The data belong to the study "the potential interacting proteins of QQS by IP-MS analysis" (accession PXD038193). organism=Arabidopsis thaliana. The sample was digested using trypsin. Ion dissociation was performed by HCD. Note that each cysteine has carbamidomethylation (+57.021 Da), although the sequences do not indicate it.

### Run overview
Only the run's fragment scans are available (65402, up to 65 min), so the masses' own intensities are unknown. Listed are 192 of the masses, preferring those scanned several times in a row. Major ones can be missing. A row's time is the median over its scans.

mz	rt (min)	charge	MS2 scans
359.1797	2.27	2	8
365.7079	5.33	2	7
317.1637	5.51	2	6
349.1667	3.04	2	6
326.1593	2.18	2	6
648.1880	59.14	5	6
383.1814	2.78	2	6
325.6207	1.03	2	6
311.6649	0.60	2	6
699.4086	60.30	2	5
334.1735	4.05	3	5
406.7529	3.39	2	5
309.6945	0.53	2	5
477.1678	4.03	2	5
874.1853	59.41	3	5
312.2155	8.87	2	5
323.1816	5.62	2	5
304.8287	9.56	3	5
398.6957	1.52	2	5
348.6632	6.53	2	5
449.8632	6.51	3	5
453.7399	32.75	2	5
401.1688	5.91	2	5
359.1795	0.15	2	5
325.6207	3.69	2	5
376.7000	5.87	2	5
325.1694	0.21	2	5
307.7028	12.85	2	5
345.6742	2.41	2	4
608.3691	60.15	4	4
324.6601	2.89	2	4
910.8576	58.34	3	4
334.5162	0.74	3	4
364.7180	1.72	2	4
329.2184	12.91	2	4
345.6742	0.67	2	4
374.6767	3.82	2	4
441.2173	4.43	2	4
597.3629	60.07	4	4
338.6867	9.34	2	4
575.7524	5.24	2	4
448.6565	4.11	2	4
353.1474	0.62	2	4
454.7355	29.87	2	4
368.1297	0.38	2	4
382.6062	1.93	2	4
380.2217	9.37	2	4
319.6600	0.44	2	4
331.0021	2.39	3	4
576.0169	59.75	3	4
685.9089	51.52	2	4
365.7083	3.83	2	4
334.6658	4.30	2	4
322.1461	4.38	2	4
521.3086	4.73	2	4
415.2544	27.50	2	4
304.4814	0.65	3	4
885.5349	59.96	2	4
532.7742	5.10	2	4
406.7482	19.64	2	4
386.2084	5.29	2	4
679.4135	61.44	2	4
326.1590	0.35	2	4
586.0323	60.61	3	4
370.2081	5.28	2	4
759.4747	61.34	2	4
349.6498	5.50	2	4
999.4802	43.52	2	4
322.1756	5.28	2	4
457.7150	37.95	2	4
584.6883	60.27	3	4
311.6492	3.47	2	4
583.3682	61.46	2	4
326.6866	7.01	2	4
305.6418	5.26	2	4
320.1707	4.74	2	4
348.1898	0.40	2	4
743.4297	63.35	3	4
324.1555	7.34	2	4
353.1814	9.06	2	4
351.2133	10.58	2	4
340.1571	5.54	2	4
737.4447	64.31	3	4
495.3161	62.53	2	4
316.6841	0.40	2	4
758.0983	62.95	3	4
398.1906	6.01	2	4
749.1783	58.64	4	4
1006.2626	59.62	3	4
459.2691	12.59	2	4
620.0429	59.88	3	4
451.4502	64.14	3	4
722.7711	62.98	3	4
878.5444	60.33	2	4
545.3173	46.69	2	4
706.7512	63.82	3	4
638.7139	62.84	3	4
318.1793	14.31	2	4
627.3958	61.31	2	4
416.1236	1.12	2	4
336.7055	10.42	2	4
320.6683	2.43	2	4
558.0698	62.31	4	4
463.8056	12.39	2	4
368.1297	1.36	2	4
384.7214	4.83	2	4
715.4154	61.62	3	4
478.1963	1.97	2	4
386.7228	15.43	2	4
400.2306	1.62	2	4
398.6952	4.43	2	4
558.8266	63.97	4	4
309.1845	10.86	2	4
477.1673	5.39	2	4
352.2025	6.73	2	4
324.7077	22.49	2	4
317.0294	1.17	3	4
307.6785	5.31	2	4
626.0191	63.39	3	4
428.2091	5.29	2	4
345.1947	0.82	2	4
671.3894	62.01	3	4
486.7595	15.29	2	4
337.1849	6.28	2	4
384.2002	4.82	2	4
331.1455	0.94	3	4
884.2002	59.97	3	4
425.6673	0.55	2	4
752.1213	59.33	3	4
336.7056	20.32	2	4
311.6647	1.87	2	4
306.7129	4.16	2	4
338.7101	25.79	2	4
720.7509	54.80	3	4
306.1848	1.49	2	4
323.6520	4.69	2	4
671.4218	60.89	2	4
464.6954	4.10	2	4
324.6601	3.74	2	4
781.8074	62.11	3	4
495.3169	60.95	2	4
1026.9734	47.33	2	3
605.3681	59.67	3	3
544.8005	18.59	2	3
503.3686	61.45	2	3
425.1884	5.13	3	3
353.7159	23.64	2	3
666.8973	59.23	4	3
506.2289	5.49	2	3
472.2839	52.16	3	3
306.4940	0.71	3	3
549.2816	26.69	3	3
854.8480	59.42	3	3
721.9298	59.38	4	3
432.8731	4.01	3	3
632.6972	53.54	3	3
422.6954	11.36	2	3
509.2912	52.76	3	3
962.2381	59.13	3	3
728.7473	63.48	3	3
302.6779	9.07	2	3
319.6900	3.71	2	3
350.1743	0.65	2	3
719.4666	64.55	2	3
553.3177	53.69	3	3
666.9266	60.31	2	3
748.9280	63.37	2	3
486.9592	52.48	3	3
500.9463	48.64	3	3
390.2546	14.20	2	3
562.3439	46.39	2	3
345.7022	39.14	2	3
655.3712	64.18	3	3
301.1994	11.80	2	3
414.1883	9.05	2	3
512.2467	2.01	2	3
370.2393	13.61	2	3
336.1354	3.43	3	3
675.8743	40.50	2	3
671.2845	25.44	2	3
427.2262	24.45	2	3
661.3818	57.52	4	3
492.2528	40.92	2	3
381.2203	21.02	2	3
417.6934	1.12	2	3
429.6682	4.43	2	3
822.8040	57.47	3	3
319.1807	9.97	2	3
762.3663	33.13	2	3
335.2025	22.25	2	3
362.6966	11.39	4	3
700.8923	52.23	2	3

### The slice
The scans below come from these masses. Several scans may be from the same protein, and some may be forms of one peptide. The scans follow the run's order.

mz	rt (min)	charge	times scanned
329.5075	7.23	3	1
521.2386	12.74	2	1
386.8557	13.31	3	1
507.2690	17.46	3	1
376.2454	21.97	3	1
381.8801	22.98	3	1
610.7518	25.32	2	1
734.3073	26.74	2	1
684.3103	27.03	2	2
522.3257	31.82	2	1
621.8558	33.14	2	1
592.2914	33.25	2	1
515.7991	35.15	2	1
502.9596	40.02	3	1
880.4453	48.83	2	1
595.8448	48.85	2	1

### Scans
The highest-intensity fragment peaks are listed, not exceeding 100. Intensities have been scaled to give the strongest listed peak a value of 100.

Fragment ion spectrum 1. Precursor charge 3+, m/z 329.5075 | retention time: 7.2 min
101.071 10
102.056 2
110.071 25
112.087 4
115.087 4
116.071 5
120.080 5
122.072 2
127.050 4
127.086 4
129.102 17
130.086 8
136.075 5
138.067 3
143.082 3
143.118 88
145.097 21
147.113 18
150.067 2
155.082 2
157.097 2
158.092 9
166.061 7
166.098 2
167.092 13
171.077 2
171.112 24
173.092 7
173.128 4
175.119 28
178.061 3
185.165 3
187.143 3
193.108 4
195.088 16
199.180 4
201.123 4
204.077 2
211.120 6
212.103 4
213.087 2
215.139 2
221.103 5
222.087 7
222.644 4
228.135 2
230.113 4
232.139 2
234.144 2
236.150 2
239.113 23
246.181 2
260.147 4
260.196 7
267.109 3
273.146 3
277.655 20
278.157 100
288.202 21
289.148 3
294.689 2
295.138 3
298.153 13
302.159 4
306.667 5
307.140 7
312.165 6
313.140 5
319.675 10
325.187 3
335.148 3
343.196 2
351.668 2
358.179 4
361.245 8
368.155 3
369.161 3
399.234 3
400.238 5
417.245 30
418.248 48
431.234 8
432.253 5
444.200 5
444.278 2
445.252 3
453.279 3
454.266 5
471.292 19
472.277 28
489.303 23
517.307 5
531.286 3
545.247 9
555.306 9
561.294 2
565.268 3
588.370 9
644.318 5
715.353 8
Best hit: TAVAVTHCK
Probability: 90%
From: Small ribosomal subunit protein uS9z (RPS16A, Q9SK22) (or a close relative)
Annotated peaks:
ion	m/z
imm. H	110.071
y1-H2O+	129.102
y1-NH3+	130.086
a2+	145.097
y1+	147.113
b2-H2O+	155.082
b2+	173.092
y2+	307.140
b4-H2O+	325.187
b4+	343.196
y6++	358.179
y3+	444.200
y4+	545.247
y5+	644.318
y6+	715.353

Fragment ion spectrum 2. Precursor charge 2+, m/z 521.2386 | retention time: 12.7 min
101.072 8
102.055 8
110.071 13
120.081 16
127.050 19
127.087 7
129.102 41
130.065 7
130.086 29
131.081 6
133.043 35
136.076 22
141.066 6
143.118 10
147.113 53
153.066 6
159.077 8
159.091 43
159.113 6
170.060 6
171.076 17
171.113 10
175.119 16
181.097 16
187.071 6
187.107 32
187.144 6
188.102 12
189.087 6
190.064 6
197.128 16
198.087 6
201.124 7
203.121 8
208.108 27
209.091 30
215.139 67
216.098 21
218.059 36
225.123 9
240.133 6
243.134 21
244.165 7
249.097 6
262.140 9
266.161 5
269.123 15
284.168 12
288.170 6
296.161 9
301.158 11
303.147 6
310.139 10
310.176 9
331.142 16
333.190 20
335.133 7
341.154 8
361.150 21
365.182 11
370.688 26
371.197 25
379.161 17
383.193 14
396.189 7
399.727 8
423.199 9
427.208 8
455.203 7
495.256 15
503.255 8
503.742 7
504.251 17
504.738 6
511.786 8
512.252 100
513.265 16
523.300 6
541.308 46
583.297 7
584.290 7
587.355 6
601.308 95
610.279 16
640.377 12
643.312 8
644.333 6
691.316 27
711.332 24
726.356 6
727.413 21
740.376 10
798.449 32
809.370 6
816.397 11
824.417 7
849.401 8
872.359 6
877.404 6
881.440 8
Best hit: CGLTDANYK
Probability: 99%
From: Probable glutathione peroxidase 2 (GPX2, O04922)
Annotated peaks:
ion	m/z
y1-H2O+	129.102
y1-NH3+	130.086
a1+	133.043
imm. Y	136.076
y1+	147.113
a2+	190.064
b2+	218.059
a3+	303.147
y2+	310.176
b3+	331.142
y4+	495.256
y5+	610.279
y6+	711.332
y7+	824.417
y8+	881.440

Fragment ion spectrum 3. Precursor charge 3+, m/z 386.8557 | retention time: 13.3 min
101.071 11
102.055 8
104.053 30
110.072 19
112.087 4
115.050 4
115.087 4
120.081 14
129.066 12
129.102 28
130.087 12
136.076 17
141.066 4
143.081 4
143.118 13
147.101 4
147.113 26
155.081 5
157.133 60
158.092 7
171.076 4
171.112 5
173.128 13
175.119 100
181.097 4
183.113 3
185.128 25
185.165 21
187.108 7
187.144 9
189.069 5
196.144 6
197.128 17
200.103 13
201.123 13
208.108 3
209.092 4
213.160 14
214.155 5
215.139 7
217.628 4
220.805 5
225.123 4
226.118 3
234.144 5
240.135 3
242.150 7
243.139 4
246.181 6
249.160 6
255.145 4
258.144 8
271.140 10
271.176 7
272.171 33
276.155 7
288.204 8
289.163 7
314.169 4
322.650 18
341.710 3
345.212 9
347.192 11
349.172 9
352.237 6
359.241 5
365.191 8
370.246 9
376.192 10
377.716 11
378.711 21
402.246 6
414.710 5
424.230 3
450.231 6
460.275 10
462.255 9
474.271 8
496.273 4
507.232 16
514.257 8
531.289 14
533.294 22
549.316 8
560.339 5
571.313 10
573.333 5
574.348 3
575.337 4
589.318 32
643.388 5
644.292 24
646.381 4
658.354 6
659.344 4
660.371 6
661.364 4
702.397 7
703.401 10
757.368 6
Best hit: MGAAAIHMSNR
Probability: 99%
From: 3-ketoacyl-CoA synthase 6 (CUT1, Q9XF43)
Annotated peaks:
ion	m/z
imm. M	104.053
imm. H	110.072
imm. R-NH3	112.087
y1-NH3+	158.092
y1+	175.119
b2+	189.069
internal GAA	200.103
internal GAAA	271.140
y2+	289.163
y5++	322.650
y3+	376.192
y7++	414.710
y8++	450.231
y4+	507.232
y10++	514.257
y5+	644.292
y6+	757.368

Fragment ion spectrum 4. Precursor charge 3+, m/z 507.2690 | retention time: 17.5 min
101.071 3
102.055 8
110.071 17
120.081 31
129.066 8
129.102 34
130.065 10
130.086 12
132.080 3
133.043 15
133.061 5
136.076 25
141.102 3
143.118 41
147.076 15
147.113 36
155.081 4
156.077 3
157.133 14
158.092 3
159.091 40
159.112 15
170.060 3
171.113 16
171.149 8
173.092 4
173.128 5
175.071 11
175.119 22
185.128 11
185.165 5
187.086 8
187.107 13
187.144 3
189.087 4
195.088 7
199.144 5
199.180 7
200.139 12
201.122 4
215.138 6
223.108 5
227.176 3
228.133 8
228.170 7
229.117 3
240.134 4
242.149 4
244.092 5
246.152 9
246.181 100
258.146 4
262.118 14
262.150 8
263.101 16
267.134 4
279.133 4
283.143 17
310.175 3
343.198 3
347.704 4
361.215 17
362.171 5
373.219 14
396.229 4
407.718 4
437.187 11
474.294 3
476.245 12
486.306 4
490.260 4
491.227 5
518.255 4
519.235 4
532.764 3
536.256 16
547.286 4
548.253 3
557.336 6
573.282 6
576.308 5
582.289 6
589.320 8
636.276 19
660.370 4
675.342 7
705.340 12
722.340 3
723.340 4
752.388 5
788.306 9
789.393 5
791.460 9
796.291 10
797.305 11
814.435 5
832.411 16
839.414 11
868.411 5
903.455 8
Best hit: AVSVEENPHAIPTR
Probability: 99%
From: Thiocyanate methyltransferase 1 (HOL1, Q0WP12)
Annotated peaks:
ion	m/z
imm. E	102.055
imm. H	110.071
a2+	143.118
y1-NH3+	158.092
b2+	171.113
y1+	175.119
b3-H2O+	240.134
b3+	258.146
y6++	347.704
y3+	373.219
y7++	396.229
y4+	486.306
y5+	557.336
y10-H2O++	573.282
y10++	582.289
y12++	675.342
y7+	791.460
Likely also present: GHNGAVWCCDVSR, charge 3, m/z 506.55; its peaks: b2+ 195.088, y2+ 262.150, b5+ 437.187, y4+ 476.245, b6+ 536.256, y5+ 636.276, b7+ 722.340

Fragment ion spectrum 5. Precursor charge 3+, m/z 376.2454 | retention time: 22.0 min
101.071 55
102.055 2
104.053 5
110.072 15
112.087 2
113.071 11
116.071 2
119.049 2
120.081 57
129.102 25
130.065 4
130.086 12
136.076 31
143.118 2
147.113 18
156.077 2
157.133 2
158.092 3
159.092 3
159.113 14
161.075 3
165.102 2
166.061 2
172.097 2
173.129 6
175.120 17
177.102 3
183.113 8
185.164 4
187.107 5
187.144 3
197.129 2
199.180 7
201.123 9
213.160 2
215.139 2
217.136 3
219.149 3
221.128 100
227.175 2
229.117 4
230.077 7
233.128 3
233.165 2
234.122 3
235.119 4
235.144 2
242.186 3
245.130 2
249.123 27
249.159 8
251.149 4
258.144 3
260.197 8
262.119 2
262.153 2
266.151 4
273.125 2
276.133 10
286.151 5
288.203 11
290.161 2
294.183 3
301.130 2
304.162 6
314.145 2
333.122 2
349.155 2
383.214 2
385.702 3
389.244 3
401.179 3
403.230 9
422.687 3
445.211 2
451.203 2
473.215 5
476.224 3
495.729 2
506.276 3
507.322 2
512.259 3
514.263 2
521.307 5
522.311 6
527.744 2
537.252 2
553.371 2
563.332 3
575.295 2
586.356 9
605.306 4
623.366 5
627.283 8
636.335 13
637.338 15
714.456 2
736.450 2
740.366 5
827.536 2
Best hit: LSVLKPQTLK
Probability: 90%
From: TraB family protein (AXX17_At1g04680, A0A178W1Q7)
Annotated peaks:
ion	m/z
imm. Q	101.071
y1-H2O+	129.102
y1-NH3+	130.086
y1+	147.113
a2+	173.129
b2-H2O+	183.113
b2+	201.123
y2-H2O+	242.186
y2+	260.197
y9++	507.322
y5+	586.356
y6+	714.456
y7+	827.536
Likely also present: YIIIDEAHR, charge 3, m/z 377.21; its peaks: y1+ 175.120, y3+ 383.214, y4+ 512.259, y5+ 627.283, y6+ 740.366

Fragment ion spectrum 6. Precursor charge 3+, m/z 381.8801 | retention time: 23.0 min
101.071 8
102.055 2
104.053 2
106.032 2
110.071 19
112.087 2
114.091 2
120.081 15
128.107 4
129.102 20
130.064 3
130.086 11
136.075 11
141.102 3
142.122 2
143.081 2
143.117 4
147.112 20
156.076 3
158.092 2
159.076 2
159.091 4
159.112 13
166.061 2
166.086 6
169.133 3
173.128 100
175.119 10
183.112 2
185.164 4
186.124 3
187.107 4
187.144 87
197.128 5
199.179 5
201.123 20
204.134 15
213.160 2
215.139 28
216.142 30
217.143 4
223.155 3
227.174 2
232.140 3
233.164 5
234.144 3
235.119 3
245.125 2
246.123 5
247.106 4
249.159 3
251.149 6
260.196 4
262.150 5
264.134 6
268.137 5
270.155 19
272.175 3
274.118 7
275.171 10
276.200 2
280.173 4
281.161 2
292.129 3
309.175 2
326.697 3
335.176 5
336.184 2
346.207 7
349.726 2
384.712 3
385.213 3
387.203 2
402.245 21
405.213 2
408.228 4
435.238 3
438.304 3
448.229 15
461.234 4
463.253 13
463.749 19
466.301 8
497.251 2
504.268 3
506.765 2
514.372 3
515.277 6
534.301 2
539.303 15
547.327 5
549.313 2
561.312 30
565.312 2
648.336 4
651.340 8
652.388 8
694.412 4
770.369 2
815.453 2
Best hit: SLQYIHGIGR
Probability: 99%
From: Small ribosomal subunit protein uS13c (RPS13, P42732)
Annotated peaks:
ion	m/z
imm. Q	101.071
imm. H	110.071
imm. R-NH3	112.087
imm. Y	136.075
y1-NH3+	158.092
a2+	173.128
y1+	175.119
b2-H2O+	183.112
b2+	201.123
y2+	232.140
y5++	270.155
y6++	326.697
y4+	402.245
internal LQY	405.213
y7++	408.228
y8-NH3++	463.749
y5+	539.303
y6+	652.388
y7+	815.453

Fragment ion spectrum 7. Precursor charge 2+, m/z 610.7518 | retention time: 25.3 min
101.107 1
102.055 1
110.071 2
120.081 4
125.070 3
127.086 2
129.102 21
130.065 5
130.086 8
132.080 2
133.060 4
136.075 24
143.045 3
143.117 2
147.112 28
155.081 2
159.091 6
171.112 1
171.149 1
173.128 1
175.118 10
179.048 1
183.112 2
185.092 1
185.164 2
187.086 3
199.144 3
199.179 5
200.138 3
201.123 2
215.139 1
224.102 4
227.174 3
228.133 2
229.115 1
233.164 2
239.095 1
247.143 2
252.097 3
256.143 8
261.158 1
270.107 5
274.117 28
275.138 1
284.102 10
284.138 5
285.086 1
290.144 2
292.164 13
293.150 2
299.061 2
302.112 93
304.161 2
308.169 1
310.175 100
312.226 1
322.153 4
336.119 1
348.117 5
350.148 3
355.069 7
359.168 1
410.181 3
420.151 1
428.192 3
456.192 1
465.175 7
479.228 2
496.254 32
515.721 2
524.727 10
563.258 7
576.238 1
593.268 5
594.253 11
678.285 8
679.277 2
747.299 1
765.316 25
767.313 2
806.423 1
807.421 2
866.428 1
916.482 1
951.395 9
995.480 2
Best hit: DGPWSDCIDR
Probability: 90%
From: 3-ketoacyl-CoA synthase 6 (CUT1, Q9XF43)
Annotated peaks:
ion	m/z
imm. W	159.091
y1+	175.118
b3-H2O+	252.097
b3+	270.107
y2+	290.144
y8-H2O++	515.721
y8++	524.727
y4+	563.258
y5+	678.285
y6-H2O+	747.299
y6+	765.316
y7+	951.395

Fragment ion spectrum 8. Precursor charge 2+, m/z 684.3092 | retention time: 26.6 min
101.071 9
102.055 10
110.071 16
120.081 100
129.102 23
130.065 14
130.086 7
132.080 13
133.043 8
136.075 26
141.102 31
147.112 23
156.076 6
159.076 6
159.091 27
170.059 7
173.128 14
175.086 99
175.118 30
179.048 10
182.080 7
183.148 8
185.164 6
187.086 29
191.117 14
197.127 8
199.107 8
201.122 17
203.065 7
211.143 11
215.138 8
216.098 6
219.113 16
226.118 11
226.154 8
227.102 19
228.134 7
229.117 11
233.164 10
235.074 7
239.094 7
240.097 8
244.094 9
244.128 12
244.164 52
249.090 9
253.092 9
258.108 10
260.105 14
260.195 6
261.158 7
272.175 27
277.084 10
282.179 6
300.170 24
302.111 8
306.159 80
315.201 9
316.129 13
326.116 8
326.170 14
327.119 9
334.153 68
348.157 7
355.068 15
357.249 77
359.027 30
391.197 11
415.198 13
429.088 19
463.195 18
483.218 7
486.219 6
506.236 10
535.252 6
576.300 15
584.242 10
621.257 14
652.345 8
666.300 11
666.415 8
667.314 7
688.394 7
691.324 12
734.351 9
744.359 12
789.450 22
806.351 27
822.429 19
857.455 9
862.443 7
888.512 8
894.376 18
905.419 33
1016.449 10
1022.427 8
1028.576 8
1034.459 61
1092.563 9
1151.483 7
Best hit: FWEVDDSSSAPK
Probability: 99%
From: Kunitz trypsin inhibitor 2 (KTI2, Q9C7S6)
Annotated peaks:
ion	m/z
imm. E	102.055
imm. F	120.081
y1-H2O+	129.102
y1-NH3+	130.086
y1+	147.112
imm. W	159.091
y2-H2O+	226.154
y2+	244.164
a2+	306.159
y3+	315.201
b2+	334.153
internal WEV	415.198
b3+	463.195
y6+	576.300
y7+	691.324
y8+	806.351
y9+	905.419
y10-H2O+	1016.449
y10+	1034.459

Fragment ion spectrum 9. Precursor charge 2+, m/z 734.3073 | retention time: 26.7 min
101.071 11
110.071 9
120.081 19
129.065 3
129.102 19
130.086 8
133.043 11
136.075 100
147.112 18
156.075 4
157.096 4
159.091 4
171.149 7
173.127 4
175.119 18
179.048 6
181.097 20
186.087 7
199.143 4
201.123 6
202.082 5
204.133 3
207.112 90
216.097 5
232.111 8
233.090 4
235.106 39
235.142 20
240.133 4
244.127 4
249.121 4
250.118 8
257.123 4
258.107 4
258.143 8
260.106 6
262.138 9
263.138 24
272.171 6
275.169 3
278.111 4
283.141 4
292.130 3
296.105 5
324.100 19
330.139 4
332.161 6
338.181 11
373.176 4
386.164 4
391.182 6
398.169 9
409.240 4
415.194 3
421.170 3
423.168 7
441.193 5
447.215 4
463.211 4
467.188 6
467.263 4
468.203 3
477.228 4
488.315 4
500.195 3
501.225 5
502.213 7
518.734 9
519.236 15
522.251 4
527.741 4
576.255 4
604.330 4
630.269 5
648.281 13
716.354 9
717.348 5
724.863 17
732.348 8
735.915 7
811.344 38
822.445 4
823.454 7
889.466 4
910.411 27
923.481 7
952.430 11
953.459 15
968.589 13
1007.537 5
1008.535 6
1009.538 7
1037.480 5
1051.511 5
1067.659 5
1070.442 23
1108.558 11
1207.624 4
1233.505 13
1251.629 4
Best hit: SFYCVYEQEDK
Probability: 99%
From: 3-ketoacyl-CoA synthase 6 (CUT1, Q9XF43)
Annotated peaks:
ion	m/z
imm. Q	101.071
imm. F	120.081
y1-H2O+	129.102
y1-NH3+	130.086
imm. C(cam)	133.043
imm. Y	136.075
y1+	147.112
a2+	207.112
internal CV-CO	232.111
b2+	235.106
internal VY-CO	235.142
y2-H2O+	244.127
internal EQ	258.107
internal CV	260.106
y2+	262.138
internal VY	263.138
internal YC-CO	296.105
internal YC	324.100
y3+	391.182
b3+	398.169
internal YEQ	421.170
internal YCV	423.168
y4-H2O+	501.225
y4-NH3+	502.213
y4+	519.236
y5-H2O+	630.269
y5+	648.281
y6+	811.344
y7+	910.411
y8+	1070.442
y9+	1233.505

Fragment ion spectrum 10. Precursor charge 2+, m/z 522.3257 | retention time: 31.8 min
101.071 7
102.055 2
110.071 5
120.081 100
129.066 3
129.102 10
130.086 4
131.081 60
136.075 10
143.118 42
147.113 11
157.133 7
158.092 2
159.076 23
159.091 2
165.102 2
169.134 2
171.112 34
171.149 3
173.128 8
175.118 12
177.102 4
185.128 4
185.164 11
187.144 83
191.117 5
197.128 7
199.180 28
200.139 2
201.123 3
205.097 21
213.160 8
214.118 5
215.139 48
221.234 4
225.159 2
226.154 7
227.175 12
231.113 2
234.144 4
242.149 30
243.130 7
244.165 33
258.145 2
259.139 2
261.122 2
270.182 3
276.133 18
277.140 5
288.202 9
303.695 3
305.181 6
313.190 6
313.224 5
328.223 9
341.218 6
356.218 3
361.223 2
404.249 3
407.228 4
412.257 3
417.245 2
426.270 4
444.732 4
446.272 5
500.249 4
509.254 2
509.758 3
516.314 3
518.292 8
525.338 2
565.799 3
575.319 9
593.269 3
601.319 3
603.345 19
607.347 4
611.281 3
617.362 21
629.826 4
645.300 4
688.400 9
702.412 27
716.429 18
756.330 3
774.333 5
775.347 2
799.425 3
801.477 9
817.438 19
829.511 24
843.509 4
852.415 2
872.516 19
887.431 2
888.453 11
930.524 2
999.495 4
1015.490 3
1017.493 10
Best hit: TLLVVNVASK
Probability: 99%
From: Probable glutathione peroxidase 2 (GPX2, O04922)
Annotated peaks:
ion	m/z
y1-H2O+	129.102
y1-NH3+	130.086
y1+	147.113
a2+	187.144
b2-H2O+	197.128
b2+	215.139
y2+	234.144
internal VAS	258.145
y3+	305.181
b3+	328.223
y4+	404.249
internal VVNV	412.257
internal LVVN	426.270
y5+	518.292
y6+	617.362
y7+	716.429
y8+	829.511
Likely also present: SAFGAIESGHSLYPK, charge 3, m/z 521.93; its peaks: b2+ 159.076, y2+ 244.165, y3+ 407.228, y5+ 607.347, y8+ 888.453, y9+ 1017.493

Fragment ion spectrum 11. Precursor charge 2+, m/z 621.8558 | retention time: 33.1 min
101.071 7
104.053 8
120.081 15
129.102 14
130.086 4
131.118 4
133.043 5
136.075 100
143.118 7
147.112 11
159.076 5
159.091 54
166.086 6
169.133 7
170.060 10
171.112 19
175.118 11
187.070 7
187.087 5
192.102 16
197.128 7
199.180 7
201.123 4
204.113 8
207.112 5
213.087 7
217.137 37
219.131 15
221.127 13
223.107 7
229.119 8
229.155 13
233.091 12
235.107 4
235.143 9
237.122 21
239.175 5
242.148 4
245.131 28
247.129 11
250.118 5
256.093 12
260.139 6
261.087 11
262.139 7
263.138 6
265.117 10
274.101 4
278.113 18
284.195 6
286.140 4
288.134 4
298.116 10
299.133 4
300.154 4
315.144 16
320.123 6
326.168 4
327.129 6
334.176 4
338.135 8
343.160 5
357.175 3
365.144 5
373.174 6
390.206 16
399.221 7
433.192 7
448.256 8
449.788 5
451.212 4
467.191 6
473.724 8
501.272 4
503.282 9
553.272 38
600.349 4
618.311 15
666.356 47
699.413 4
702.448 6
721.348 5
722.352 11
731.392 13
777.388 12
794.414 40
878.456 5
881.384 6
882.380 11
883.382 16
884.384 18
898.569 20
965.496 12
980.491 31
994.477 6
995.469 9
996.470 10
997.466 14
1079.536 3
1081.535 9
Best hit: GESAPVTITVIR
Probability: 50%
Competing matches: none of these 50%
From: Protein ECERIFERUM 26-like (CER26L, Q9LIS1), if the peptide is right
Annotated peaks:
ion	m/z
a2+	159.076
y1+	175.118
b2+	187.070
b3-H2O+	256.093
b3+	274.101
b4-H2O+	327.129
y8++	449.788
y6+	702.448
y8+	898.569
Likely also present: YTWQIYSQR, charge 2, m/z 622.81; its peaks: b2+ 265.117, y3+ 390.206, y4+ 553.272, y5+ 666.356, y6+ 794.414, y7+ 980.491, y8+ 1081.535

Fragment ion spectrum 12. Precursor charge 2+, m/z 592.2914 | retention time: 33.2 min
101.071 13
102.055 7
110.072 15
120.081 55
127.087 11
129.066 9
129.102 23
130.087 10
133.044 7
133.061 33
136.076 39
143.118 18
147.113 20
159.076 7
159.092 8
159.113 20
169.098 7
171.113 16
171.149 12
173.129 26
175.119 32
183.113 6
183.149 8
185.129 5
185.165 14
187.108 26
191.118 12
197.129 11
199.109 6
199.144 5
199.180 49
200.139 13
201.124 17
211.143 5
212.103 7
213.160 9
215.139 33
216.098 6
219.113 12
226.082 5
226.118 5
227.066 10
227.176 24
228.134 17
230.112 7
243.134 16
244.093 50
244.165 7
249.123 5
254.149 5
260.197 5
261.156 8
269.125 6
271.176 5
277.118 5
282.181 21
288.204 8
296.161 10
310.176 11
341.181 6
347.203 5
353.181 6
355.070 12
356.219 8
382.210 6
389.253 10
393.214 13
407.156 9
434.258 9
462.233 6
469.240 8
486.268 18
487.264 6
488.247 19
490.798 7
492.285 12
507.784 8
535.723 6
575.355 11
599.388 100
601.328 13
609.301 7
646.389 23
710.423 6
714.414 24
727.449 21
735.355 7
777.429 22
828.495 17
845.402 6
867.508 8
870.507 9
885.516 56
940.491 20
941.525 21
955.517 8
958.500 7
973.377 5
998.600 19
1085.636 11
Best hit: DQYMASSLLR
Probability: 99%
From: TraB family protein (AXX17_At1g04680, A0A178W1Q7)
Annotated peaks:
ion	m/z
imm. Q	101.071
imm. Y	136.076
y1+	175.119
a2+	216.098
b2-H2O+	226.082
b2-NH3+	227.066
b2+	244.093
y2-NH3+	271.176
y2+	288.204
b3+	407.156
y8-NH3++	462.233
y5+	575.355
y6+	646.389
y7+	777.429
y8+	940.491

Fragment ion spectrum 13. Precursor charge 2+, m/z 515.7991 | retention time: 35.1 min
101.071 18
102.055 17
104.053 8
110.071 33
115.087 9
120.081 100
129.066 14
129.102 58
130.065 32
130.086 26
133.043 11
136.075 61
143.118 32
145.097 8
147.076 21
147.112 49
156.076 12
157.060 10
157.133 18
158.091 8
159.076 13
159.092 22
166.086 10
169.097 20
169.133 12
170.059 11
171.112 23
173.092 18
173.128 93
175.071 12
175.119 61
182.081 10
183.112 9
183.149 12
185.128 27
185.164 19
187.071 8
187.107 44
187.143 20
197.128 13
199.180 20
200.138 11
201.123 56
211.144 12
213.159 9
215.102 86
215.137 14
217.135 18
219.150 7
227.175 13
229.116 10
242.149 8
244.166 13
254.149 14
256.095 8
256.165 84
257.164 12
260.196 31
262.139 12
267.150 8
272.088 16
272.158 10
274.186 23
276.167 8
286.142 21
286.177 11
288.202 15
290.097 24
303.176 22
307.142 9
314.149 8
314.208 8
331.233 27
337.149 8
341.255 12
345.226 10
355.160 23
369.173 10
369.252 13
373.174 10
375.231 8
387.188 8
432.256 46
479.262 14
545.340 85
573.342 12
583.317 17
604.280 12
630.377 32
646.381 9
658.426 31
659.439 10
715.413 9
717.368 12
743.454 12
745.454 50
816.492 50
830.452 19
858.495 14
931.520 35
Best hit: VDASILSAVR
Probability: 99%
From: Vacuolar protein sorting-associated protein 53 A (VPS53, Q0WQF4)
Annotated peaks:
ion	m/z
y1-NH3+	158.091
y1+	175.119
a2+	187.107
b2+	215.102
internal ASI-H2O	254.149
y2-NH3+	257.164
internal ASI	272.158
y2+	274.186
b3+	286.142
internal SIL	314.208
y3+	345.226
b4-H2O+	355.160
b4+	373.174
internal DASI	387.188
y4+	432.256
y5+	545.340
y6+	658.426
y7+	745.454
y8+	816.492
y9+	931.520

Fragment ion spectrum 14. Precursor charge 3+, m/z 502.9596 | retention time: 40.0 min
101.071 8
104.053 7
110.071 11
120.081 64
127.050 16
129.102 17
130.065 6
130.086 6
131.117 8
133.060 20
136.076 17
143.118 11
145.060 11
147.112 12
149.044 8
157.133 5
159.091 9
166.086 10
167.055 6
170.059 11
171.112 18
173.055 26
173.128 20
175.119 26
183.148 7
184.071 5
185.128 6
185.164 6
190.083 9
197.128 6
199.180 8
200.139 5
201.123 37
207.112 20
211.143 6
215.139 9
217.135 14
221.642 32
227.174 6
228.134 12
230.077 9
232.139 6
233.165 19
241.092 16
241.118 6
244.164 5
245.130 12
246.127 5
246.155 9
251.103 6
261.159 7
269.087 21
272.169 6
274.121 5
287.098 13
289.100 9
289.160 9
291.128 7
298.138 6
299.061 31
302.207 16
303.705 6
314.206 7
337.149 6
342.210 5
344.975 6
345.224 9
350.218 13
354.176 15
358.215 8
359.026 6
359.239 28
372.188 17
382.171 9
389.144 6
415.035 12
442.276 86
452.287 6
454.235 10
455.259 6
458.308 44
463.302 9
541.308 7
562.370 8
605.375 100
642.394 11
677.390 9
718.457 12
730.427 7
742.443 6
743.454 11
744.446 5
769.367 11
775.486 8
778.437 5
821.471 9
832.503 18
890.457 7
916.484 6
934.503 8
Best hit: IVHLVDTSSLPLGR
Probability: 99%
From: Thiocyanate methyltransferase 1 (HOL1, Q0WP12)
Annotated peaks:
ion	m/z
imm. H	110.071
y1+	175.119
a2+	185.164
y4++	221.642
y2+	232.139
y3+	345.224
b3+	350.218
y4+	442.276
b4+	463.302
b5+	562.370
y6+	642.394
b6+	677.390
b7+	778.437
b9-H2O+	934.503

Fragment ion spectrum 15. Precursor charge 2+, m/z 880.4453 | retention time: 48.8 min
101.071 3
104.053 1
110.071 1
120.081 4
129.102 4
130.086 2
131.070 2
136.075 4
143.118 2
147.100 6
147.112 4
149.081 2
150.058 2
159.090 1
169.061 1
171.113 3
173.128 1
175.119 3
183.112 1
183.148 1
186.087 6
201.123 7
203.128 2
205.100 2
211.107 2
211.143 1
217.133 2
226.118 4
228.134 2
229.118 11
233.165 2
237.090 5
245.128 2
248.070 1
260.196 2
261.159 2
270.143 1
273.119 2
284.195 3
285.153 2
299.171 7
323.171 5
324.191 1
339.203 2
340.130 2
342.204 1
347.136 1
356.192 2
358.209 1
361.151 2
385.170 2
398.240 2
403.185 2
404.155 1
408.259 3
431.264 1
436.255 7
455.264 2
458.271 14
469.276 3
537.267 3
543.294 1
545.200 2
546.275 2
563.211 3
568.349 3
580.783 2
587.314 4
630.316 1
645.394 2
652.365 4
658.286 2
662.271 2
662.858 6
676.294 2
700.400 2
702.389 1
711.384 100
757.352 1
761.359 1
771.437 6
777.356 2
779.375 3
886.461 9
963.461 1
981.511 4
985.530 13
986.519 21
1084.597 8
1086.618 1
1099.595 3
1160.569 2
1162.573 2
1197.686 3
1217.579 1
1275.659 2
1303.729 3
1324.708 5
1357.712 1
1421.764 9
Best hit: LSDSCLVVDALEPSVR
Probability: 99%
From: Vacuolar protein sorting-associated protein 53 A (VPS53, Q0WQF4) (or a close relative)
Annotated peaks:
ion	m/z
a2+	173.128
y1+	175.119
b2-H2O+	183.112
b2+	201.123
internal SCL	361.151
b4-H2O+	385.170
b4+	403.185
y4+	458.271
b5-H2O+	545.200
b5+	563.211
y5+	587.314
b6-H2O+	658.286
b6+	676.294
y6+	700.400
b7-H2O+	757.352
y7+	771.437
y8+	886.461
y9+	985.530
y10+	1084.597
y11+	1197.686
y12+	1357.712

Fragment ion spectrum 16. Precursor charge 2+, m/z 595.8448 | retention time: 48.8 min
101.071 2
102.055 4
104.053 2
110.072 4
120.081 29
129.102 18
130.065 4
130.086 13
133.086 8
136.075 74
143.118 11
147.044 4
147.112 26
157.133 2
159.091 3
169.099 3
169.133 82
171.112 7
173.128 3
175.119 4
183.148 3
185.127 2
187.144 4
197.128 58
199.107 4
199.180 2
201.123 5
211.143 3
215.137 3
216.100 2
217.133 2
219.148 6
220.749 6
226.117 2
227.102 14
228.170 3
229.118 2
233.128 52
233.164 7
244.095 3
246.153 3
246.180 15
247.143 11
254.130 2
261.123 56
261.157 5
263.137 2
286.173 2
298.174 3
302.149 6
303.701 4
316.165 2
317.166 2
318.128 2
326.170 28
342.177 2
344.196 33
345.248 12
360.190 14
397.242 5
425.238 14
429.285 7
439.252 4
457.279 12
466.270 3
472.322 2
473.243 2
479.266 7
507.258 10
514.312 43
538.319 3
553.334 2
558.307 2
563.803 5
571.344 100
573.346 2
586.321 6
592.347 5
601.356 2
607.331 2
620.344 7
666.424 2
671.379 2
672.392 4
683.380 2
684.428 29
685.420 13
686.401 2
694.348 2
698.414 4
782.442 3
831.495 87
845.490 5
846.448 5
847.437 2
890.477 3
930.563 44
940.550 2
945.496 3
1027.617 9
Best hit: YPVFIPEVVK
Probability: 99%
From: 3-ketoacyl-CoA synthase 6 (CUT1, Q9XF43) (or a close relative)
Annotated peaks:
ion	m/z
imm. E	102.055
imm. F	120.081
y1-H2O+	129.102
y1-NH3+	130.086
imm. Y	136.075
y1+	147.112
internal PV-CO	169.133
internal IP-CO	183.148
internal PV	197.128
internal PE-CO	199.107
internal EV-CO	201.123
internal IP	211.143
internal VF-CO	219.148
internal PE	227.102
y2-H2O+	228.170
internal EV	229.118
a2+	233.128
internal FI-CO	233.164
y2+	246.180
internal VF	247.143
b2+	261.123
internal FI	261.157
y5++	286.173
internal PEV	326.170
b3-H2O+	342.177
internal PVF	344.196
y3+	345.248
b3+	360.190
internal PEVV	425.238
internal IPEV	439.252
internal PVFI	457.279
a4+	479.266
b4+	507.258
y9++	514.312
y5-H2O+	553.334
y5+	571.344
a5+	592.347
b5+	620.344
y6-H2O+	666.424
internal PVFIPE	683.380
y6+	684.428
y7+	831.495
y8+	930.563
b8+	945.496
y9+	1027.617

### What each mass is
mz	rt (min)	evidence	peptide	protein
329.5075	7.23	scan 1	TAVAVTHCK	RPS16A (or a close relative)
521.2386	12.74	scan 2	CGLTDANYK	GPX2
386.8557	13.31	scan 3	MGAAAIHMSNR	CUT1
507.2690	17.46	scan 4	AVSVEENPHAIPTR	HOL1
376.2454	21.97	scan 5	LSVLKPQTLK	TraB family protein (A0A178W1Q7)
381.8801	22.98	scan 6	SLQYIHGIGR	RPS13
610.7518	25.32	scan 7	DGPWSDCIDR	CUT1
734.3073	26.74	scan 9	SFYCVYEQEDK	CUT1
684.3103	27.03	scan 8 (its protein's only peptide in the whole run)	FWEVDDSSSAPK	KTI2 (rests on one peptide)
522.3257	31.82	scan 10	TLLVVNVASK	GPX2
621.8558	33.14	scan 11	GESAPVTITVIR (uncertain)	CER26L, if the peptide is right
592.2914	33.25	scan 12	DQYMASSLLR	TraB family protein (A0A178W1Q7)
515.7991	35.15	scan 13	VDASILSAVR	VPS53
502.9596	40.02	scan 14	IVHLVDTSSLPLGR	HOL1
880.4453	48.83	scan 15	LSDSCLVVDALEPSVR	VPS53 (or a close relative)
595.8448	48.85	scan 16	YPVFIPEVVK	CUT1 (or a close relative)

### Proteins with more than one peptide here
- Scans 2 and 10: 2 peptides of Probable glutathione peroxidase 2 (GPX2, O04922). These scans cover residues 31-49 of its 169 residues.
- Scans 3, 7, 9 and 16: 4 peptides of 3-ketoacyl-CoA synthase 6 (CUT1, Q9XF43). These scans cover residues 276-286, 311-321 and 477-496 of its 497 residues. 1 of the peptides could also come from a close relative.
- Scans 4 and 14: 2 peptides of Thiocyanate methyltransferase 1 (HOL1, Q0WP12). These scans cover residues 56-69 and 201-214 of its 227 residues.
- Scans 5 and 12: 2 peptides of TraB family protein (AXX17_At1g04680, A0A178W1Q7). These scans cover residues 148-157 and 291-300 of its 371 residues.
- Scans 13 and 15: 2 peptides of Vacuolar protein sorting-associated protein 53 A (VPS53, Q0WQF4). These scans cover residues 37-46 and 199-214 of its 828 residues. 1 of the peptides could also come from a close relative.